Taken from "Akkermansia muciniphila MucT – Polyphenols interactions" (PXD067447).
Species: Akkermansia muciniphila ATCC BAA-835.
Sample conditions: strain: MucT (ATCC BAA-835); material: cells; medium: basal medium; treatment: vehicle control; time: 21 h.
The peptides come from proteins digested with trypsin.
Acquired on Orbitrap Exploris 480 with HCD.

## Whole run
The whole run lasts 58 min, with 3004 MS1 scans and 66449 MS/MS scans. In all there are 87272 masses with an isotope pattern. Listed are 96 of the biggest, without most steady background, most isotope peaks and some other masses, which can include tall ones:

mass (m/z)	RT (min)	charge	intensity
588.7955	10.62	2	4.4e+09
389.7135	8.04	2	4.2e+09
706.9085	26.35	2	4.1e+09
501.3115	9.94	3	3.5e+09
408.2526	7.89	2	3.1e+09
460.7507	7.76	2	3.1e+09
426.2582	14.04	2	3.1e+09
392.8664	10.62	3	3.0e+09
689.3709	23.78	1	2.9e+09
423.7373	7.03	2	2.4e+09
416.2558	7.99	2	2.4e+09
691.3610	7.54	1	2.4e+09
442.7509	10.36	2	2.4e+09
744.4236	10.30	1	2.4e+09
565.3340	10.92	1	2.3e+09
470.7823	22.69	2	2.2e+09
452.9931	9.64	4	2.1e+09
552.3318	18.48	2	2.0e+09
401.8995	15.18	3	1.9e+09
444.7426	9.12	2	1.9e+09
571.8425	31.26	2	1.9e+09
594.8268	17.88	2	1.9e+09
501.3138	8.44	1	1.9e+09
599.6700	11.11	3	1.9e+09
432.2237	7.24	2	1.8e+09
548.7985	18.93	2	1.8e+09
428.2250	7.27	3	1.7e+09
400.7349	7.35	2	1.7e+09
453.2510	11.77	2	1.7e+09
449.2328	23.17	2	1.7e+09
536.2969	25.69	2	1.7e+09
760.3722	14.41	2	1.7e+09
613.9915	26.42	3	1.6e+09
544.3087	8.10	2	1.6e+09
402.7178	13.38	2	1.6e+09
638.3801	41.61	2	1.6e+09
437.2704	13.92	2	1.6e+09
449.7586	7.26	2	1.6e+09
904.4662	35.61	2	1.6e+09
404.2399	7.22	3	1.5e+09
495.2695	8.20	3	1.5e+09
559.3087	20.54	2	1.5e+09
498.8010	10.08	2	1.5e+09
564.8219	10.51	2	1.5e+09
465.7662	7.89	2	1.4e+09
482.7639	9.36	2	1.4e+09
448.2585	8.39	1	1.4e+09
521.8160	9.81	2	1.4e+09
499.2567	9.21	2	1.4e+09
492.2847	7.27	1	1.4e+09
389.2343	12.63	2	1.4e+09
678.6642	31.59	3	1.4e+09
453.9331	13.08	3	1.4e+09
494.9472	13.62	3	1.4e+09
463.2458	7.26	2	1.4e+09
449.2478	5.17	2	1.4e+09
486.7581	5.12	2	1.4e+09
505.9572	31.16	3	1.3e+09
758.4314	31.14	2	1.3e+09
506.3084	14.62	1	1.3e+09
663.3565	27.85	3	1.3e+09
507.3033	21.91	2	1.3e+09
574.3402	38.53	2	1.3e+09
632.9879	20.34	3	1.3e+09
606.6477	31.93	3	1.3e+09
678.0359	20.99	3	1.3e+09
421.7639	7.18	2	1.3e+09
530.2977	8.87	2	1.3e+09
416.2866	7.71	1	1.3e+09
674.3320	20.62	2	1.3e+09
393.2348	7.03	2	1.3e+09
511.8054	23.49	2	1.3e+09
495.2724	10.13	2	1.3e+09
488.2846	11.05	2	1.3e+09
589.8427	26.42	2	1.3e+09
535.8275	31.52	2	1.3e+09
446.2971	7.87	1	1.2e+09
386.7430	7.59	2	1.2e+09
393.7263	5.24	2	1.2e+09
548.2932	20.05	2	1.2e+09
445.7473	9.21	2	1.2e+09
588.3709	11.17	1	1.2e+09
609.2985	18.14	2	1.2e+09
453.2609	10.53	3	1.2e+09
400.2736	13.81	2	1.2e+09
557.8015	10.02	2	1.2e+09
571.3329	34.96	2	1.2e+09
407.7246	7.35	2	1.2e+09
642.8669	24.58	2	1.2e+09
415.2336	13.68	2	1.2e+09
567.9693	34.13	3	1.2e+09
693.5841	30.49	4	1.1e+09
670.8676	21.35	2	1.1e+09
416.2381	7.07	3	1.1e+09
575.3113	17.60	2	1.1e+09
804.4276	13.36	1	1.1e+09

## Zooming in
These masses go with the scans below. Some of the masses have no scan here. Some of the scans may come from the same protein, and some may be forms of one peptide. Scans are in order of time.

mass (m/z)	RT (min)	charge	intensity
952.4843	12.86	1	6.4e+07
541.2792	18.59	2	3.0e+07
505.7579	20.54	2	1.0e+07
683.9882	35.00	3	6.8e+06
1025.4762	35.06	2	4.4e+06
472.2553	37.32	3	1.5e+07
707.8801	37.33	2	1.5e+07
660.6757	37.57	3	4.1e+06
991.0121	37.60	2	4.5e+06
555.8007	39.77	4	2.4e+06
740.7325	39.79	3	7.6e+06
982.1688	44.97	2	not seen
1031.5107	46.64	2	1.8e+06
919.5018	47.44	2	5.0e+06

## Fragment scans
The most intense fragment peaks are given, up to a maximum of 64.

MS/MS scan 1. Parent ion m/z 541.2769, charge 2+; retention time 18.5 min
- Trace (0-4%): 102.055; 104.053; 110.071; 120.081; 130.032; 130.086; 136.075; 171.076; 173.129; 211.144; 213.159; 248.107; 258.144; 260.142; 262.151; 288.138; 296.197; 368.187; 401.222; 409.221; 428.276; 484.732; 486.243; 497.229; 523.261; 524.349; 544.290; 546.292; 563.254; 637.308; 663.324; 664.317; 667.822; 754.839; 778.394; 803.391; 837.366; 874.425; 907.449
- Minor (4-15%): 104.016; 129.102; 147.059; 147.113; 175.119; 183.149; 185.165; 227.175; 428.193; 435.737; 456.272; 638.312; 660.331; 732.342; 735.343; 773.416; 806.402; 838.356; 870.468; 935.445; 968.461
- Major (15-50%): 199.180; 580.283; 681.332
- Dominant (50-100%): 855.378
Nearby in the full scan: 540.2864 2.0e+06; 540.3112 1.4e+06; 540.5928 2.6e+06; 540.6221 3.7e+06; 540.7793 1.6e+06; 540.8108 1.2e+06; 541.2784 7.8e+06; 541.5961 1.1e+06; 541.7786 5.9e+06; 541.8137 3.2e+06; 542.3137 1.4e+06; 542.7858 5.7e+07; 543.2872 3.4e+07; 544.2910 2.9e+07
Putative peptide: IIC(pam)TGNFSR
Probability correct: 90%
Source protein: UDP-galactopyranose mutase (Amuc_1072, B2UR13)
What each peak is:
* 855.378 = y7
* 199.180 = a2
* 681.332 = y6
* 580.283 = y5
* 227.175 = b2
* 968.461 = y8
* 175.119 = y1
* 428.193 = y7(2+)
* 838.356 = y7-NH3
* 120.081 = imm(F)
* 260.142 = internal IC(pam)-CO
* 837.366 = y7-H2O
* 288.138 = internal IC(pam)
* 523.261 = y4
* 409.221 = y3
* 401.222 = b3
* 262.151 = y2
* 484.732 = y8(2+)
* 663.324 = y6-H2O
* 563.254 = y5-NH3

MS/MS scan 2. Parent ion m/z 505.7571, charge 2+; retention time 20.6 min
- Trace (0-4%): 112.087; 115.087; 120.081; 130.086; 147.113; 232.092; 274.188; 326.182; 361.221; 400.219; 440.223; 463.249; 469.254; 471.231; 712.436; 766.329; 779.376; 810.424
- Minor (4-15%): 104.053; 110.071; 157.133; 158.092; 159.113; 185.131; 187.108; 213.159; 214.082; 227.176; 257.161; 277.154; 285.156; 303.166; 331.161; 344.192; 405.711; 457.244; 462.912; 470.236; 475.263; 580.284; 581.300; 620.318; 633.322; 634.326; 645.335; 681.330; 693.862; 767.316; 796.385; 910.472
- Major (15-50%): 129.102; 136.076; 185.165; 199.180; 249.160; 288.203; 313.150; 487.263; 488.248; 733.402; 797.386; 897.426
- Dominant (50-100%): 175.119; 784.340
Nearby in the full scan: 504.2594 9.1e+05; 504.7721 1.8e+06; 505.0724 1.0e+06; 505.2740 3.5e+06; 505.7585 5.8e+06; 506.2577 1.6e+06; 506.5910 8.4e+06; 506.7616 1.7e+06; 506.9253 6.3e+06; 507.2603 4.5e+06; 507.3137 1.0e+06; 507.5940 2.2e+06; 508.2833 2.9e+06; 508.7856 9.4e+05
Relative to scan 1, the neutral mass is about 71.04 Da lighter. The peaks in common include scan 1's b2, y1, y5 and y6. Shifted by that mass: that scan's y7 to 784.340, y8 to 897.426.
Putative peptide: IICTGNFSR
Probability correct: 99%
Source protein: UDP-galactopyranose mutase (Amuc_1072, B2UR13)
What each peak is:
* 784.340 = y7
* 175.119 = y1
* 488.248 = b5
* 199.180 = a2
* 897.426 = y8
* 681.330 = y6
* 158.092 = y1-NH3
* 227.176 = b2
* 580.284 = y5
* 767.316 = y7-NH3
* 120.081 = imm(F)
* 766.329 = y7-H2O
* 112.087 = imm(R-NH3)

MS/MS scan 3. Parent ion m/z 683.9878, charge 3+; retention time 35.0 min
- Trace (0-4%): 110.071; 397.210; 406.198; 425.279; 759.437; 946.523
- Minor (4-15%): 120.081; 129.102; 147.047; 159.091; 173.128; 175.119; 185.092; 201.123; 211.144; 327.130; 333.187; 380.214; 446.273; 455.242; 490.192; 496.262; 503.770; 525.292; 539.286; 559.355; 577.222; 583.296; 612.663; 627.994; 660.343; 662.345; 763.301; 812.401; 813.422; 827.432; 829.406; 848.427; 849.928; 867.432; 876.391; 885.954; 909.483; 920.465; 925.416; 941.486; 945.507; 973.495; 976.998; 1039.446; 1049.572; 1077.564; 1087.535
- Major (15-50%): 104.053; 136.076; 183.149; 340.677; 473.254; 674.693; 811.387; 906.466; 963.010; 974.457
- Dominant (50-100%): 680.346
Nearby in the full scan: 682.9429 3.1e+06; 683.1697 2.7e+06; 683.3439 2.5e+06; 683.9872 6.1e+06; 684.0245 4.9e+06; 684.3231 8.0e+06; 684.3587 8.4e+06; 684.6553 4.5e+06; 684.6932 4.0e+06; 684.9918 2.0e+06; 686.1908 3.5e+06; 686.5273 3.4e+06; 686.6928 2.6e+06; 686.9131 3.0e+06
Putative peptide: ISPNDYSWIYMPSPSHR
Probability correct: 99%
Source protein: UDP-galactopyranose mutase (Amuc_1072, B2UR13)
What each peak is:
* 680.346 = y6
* 136.076 = imm(Y)
* 974.457 = y8
* 340.677 = y6(2+)
* 811.387 = y7
* 104.053 = imm(M)
* 496.262 = y4
* 201.123 = b2
* 173.128 = a2
* 763.301 = internal PNDYSW
* 583.296 = y5
* 1087.535 = y9
* 175.119 = y1
* 327.130 = internal PND
* 490.192 = internal PNDY
* 925.416 = y15(2+)
* 159.091 = imm(W)
* 577.222 = internal PNDYS
* 185.092 = internal SP
* 110.071 = imm(H)
* 406.198 = y7(2+)

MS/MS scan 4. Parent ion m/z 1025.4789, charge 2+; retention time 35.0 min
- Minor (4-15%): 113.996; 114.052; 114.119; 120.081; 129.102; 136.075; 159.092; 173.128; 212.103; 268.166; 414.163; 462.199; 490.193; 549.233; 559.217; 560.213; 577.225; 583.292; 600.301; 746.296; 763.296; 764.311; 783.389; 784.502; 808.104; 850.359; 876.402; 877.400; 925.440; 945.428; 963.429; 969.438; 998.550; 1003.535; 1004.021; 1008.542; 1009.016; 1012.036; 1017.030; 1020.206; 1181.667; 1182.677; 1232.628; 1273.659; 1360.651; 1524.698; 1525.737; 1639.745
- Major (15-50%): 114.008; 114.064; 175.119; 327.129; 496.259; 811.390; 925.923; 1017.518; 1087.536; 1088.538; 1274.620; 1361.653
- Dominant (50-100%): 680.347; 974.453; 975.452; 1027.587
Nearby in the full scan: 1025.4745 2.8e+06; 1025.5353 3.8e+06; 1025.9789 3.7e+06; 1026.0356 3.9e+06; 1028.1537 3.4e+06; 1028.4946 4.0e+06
Same neutral mass as scan 3, in a different charge state and at about the same time. Recurring here: that scan's y1, y4, y5, y6, y7, y8 and y9.
Putative peptide: ISPNDYSWIYMPSPSHR
Probability correct: 99%
Source protein: UDP-galactopyranose mutase (Amuc_1072, B2UR13)
What each peak is:
* 680.347 = y6
* 975.452 = y8+i
* 974.453 = y8
* 1088.538 = y9+i
* 811.390 = y7
* 327.129 = internal PND
* 1087.536 = y9
* 175.119 = y1
* 496.259 = y4
* 1360.651 = y11
* 490.193 = internal PNDY
* 577.225 = internal PNDYS
* 414.163 = internal SPND
* 136.075 = imm(Y)
* 159.092 = imm(W)
* 173.128 = a2
* 963.429 = b8
* 583.292 = y5

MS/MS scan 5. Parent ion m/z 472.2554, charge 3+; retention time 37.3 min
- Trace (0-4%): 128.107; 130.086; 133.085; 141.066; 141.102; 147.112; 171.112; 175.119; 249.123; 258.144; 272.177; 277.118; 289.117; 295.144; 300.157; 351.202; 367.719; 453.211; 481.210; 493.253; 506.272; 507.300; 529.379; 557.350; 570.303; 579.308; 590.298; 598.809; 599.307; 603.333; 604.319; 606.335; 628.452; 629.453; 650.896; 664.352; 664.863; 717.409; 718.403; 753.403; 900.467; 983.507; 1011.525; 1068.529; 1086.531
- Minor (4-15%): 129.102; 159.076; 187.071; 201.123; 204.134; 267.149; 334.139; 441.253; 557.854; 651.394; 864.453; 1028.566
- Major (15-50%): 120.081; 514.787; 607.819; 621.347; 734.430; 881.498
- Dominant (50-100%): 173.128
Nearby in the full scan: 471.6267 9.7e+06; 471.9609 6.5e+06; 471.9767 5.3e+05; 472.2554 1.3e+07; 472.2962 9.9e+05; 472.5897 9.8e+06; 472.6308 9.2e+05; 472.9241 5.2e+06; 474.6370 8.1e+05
Putative peptide: SLGEFFLNRFGK
Probability correct: 99%
Source protein: UDP-galactopyranose mutase (Amuc_1072, B2UR13)
What each peak is:
* 173.128 = a2
* 607.819 = y10(2+)
* 120.081 = imm(F)
* 734.430 = y6
* 881.498 = y7
* 514.787 = y8(2+)
* 621.347 = y5
* 201.123 = b2
* 334.139 = internal GEF
* 1028.566 = y8
* 187.071 = internal GE
* 441.253 = y7(2+)
* 267.149 = internal FF-CO
* 159.076 = internal GE-CO
* 204.134 = y2
* 129.102 = y1-H2O
* 579.308 = y9(2+)
* 507.300 = y4
* 599.307 = y10-NH3(2+)
* 717.409 = y6-NH3
* 147.112 = y1
* 351.202 = y3
* 295.144 = internal FF
* 570.303 = y9-H2O(2+)
* 481.210 = internal GEFF
* 598.809 = y10-H2O(2+)
* 130.086 = y1-NH3
* 604.319 = y5-NH3
* 249.123 = internal EF-CO
* 300.157 = internal LGE
* 277.118 = internal EF
* 367.719 = y6(2+)
* 258.144 = b3
* 171.112 = internal LG
* 506.272 = y8-NH3(2+)

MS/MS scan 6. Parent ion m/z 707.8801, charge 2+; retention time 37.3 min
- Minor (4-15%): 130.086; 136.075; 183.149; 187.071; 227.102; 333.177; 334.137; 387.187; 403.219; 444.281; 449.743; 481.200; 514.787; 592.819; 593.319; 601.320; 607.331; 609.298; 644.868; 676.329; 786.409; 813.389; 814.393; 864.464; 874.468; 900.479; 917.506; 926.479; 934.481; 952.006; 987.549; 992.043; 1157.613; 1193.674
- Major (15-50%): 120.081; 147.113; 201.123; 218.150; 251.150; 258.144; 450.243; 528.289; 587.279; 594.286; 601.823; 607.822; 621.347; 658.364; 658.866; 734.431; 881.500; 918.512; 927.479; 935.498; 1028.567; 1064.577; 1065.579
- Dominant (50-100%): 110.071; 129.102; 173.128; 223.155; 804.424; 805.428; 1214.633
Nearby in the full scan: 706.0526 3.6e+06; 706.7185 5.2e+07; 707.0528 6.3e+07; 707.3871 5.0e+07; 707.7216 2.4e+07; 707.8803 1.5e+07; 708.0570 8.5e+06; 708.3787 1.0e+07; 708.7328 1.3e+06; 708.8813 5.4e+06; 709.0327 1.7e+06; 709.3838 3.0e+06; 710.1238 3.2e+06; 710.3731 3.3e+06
The same neutral mass as scan 5, at another charge and at about the same time. The peaks in common include scan 5's b3, y1, y5, y6, y7, y8, y8(2+) and y10(2+).
Putative peptide: SLGEFFLNRFGK
Probability correct: 99%
Source protein: UDP-galactopyranose mutase (Amuc_1072, B2UR13)
What each peak is:
* 129.102 = y1-H2O
* 173.128 = a2
* 1214.633 = y10
* 881.500 = y7
* 1028.567 = y8
* 607.822 = y10(2+)
* 734.431 = y6
* 120.081 = imm(F)
* 201.123 = b2
* 621.347 = y5
* 147.113 = y1
* 258.144 = b3
* 387.187 = b4
* 514.787 = y8(2+)
* 130.086 = y1-NH3
* 334.137 = internal GEF
* 1157.613 = y9
Probable co-eluting peptide: HIDDKGFIKFLPLGGFDAK/3 at m/z 706.72, with y2 218.150, b2 251.150, y3 333.177, y6 594.286, b5 609.298, y8 804.424, b7 813.389, y9 917.506, b8 926.479, y10 1064.577

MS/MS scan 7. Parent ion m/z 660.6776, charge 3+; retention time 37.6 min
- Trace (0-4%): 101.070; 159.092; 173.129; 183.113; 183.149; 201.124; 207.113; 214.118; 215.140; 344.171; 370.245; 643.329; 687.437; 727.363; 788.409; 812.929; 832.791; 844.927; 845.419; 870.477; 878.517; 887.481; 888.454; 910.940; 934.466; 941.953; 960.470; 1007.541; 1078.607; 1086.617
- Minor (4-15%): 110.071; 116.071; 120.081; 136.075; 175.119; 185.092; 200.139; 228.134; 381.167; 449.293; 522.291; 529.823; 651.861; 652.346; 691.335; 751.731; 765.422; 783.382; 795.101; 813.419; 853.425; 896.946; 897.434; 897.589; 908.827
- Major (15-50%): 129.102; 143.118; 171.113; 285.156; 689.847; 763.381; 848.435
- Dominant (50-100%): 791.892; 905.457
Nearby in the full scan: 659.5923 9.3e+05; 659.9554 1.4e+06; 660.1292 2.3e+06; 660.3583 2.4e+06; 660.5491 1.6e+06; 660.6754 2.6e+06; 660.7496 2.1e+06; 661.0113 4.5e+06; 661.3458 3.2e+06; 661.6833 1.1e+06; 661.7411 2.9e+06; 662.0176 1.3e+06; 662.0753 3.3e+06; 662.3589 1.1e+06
Putative peptide: AVNLGFGYDRVENALWR
Probability correct: 99%
Source protein: Lipolytic protein G-D-S-L family (Amuc_1022, B2UQW3)
What each peak is:
* 791.892 = y13(2+)
* 905.457 = y15(2+)
* 143.118 = a2
* 285.156 = b3
* 689.847 = y11(2+)
* 848.435 = y14(2+)
* 171.113 = b2
* 763.381 = y12(2+)
* 200.139 = internal NL-CO
* 896.946 = y15-NH3(2+)
* 522.291 = y8(2+)
* 120.081 = imm(F)
* 175.119 = y1
* 136.075 = imm(Y)
* 228.134 = internal NL
* 783.382 = y13-NH3(2+)
* 159.092 = imm(W)
* 788.409 = y6
* 214.118 = internal VN
* 887.481 = y7
* 344.171 = y2-NH3

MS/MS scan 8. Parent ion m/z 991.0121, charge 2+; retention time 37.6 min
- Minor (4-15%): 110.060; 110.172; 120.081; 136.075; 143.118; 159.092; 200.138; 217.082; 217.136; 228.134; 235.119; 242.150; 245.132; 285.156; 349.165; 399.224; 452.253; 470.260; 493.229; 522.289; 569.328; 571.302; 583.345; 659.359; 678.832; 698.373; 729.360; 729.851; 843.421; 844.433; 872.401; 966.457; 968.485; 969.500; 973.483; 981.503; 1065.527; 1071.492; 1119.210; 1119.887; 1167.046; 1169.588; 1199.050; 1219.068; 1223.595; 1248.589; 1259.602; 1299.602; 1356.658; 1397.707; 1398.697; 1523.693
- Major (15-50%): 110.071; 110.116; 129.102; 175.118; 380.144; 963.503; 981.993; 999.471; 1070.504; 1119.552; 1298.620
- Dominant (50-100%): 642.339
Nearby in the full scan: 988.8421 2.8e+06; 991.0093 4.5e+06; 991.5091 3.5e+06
Putative peptide: AVNLGFGYDRVENALWR selected as M+1
Probability correct: 55%
Next best: something else (45%)
Source protein: Lipolytic protein G-D-S-L family (Amuc_1022, B2UQW3), if the peptide is right
What each peak is:
* 642.339 = y5-NH3
* 175.118 = y1
* 981.993 = precursor-NH3(2+)
* 120.081 = imm(F)
* 136.075 = imm(Y)
* 522.289 = y8(2+)
* 659.359 = b7
* 981.503 = precursor-H2O(2+)
* 159.092 = imm(W)
* 285.156 = b3
* 571.302 = y9-NH3(2+)
* 143.118 = a2

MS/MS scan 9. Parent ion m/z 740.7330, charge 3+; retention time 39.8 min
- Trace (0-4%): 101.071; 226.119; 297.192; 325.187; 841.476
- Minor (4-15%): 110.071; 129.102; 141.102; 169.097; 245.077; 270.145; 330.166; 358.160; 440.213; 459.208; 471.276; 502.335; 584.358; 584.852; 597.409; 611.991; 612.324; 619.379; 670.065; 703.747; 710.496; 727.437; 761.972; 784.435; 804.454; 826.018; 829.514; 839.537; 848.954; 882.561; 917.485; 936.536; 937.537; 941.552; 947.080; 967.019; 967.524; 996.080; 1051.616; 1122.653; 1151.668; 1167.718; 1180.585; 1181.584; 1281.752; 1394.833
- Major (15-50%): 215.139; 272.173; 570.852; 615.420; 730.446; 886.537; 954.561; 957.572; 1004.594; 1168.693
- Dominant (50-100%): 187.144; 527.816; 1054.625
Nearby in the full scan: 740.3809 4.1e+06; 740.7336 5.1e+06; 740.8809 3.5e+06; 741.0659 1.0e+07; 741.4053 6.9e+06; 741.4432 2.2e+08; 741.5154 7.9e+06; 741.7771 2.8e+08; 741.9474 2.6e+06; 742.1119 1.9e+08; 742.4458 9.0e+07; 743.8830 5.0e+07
Putative peptide: SSIVHELLELYRNPPAEPR
Probability correct: 90%
Source protein: UDP-galactopyranose mutase (Amuc_1072, B2UR13)
What each peak is:
* 272.173 = y2
* 917.485 = y15(2+)
* 848.954 = y14(2+)
* 967.524 = y16(2+)+i
* 110.071 = imm(H)
* 967.019 = y16(2+)
* 784.435 = y13(2+)
* 270.145 = b3-H2O
Probable co-eluting peptide: TIDELKKLNLPAGVDITIRI/3 at m/z 741.44, with b2 215.139, b3 330.166, b4 459.208, y4 502.335, y5 615.420, y6 730.446, y7 829.514, y8 886.537, y9 957.572, y10 1054.625, y11 1167.718, b10 1168.693, y12 1281.752, y13 1394.833

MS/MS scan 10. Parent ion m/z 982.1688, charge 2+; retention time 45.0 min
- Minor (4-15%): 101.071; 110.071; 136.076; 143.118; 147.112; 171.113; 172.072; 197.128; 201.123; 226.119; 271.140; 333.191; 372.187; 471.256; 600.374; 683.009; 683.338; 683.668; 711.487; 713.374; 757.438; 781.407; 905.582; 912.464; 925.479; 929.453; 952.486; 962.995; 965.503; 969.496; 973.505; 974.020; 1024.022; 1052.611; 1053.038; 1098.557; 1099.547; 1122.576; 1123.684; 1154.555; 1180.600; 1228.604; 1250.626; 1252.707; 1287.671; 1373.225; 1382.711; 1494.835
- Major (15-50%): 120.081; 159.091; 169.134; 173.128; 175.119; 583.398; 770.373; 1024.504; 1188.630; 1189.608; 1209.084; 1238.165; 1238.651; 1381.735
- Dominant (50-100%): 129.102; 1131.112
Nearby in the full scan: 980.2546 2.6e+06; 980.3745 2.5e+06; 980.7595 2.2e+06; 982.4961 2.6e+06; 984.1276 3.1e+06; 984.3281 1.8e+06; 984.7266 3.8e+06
Putative peptide: none found

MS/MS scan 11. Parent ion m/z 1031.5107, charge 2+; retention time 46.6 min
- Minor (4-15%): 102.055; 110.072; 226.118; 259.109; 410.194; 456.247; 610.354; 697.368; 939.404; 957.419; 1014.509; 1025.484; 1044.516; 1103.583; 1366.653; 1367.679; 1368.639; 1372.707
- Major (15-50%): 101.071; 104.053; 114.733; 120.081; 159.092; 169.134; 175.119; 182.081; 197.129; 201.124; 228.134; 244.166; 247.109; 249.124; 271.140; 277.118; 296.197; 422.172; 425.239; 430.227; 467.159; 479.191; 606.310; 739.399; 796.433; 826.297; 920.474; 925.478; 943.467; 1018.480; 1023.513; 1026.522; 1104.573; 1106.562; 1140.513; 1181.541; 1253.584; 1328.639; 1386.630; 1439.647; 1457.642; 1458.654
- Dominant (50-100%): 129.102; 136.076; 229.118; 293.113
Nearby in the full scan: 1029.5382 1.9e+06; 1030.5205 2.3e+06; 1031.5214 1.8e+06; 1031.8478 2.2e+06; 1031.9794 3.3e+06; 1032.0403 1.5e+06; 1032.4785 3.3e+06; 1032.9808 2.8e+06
Putative peptide: no peptide assigned

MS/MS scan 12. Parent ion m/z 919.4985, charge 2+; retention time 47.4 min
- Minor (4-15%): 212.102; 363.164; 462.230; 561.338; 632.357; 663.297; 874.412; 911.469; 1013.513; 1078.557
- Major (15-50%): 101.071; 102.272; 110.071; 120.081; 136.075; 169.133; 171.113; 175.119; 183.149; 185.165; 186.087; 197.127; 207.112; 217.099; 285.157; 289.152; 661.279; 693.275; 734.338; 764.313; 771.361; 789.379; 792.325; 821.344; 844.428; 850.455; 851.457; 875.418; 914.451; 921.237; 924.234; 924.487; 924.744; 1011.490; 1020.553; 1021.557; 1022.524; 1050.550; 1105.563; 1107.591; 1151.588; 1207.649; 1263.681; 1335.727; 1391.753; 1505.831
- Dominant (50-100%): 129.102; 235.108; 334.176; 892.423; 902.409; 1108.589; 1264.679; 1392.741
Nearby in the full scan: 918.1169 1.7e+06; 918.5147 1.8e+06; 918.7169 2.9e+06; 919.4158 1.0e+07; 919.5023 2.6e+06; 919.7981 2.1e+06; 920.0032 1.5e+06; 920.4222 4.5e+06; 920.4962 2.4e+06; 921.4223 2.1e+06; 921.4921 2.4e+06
Putative peptide: YAVIGAGVSGLSMAGMLLK
Probability correct: 90%
Source protein: UDP-galactopyranose mutase (Amuc_1072, B2UR13)
What each peak is:
* 235.108 = b2
* 129.102 = y1-H2O
* 334.176 = b3
* 1107.591 = y11
* 136.075 = imm(Y)
* 1021.557 = y10+i
* 285.157 = internal GAGV
* 186.087 = internal GAG
* 1263.681 = y13
* 1020.553 = y10
* 207.112 = a2
* 850.455 = y8
* 217.099 = b2-H2O
* 561.338 = y5

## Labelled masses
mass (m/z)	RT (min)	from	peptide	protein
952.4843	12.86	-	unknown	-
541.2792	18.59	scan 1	IIC(pam)TGNFSR	UDP-galactopyranose mutase (B2UR13)
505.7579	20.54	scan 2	IICTGNFSR	UDP-galactopyranose mutase (B2UR13)
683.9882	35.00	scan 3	ISPNDYSWIYMPSPSHR	UDP-galactopyranose mutase (B2UR13)
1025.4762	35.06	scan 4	ISPNDYSWIYMPSPSHR	UDP-galactopyranose mutase (B2UR13)
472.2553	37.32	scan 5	SLGEFFLNRFGK	UDP-galactopyranose mutase (B2UR13)
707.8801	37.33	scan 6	SLGEFFLNRFGK	UDP-galactopyranose mutase (B2UR13)
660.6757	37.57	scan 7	AVNLGFGYDRVENALWR	Lipolytic protein G-D-S-L family (B2UQW3)
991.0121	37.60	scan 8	AVNLGFGYDRVENALWR selected as M+1 (uncertain)	Lipolytic protein G-D-S-L family (B2UQW3), if the peptide is right
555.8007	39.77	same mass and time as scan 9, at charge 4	SSIVHELLELYRNPPAEPR	UDP-galactopyranose mutase (B2UR13)
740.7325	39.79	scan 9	SSIVHELLELYRNPPAEPR	UDP-galactopyranose mutase (B2UR13)
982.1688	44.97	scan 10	unknown	-
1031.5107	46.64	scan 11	unknown	-
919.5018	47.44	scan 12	YAVIGAGVSGLSMAGMLLK	UDP-galactopyranose mutase (B2UR13)

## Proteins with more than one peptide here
- Scans 1, 2, 3, 4, 5, 6, 9 and 12: 5 peptides of UDP-galactopyranose mutase (Amuc_1072, B2UR13). These scans cover residues 4-22, 113-143, 288-304 and 308-316 of its 421 residues.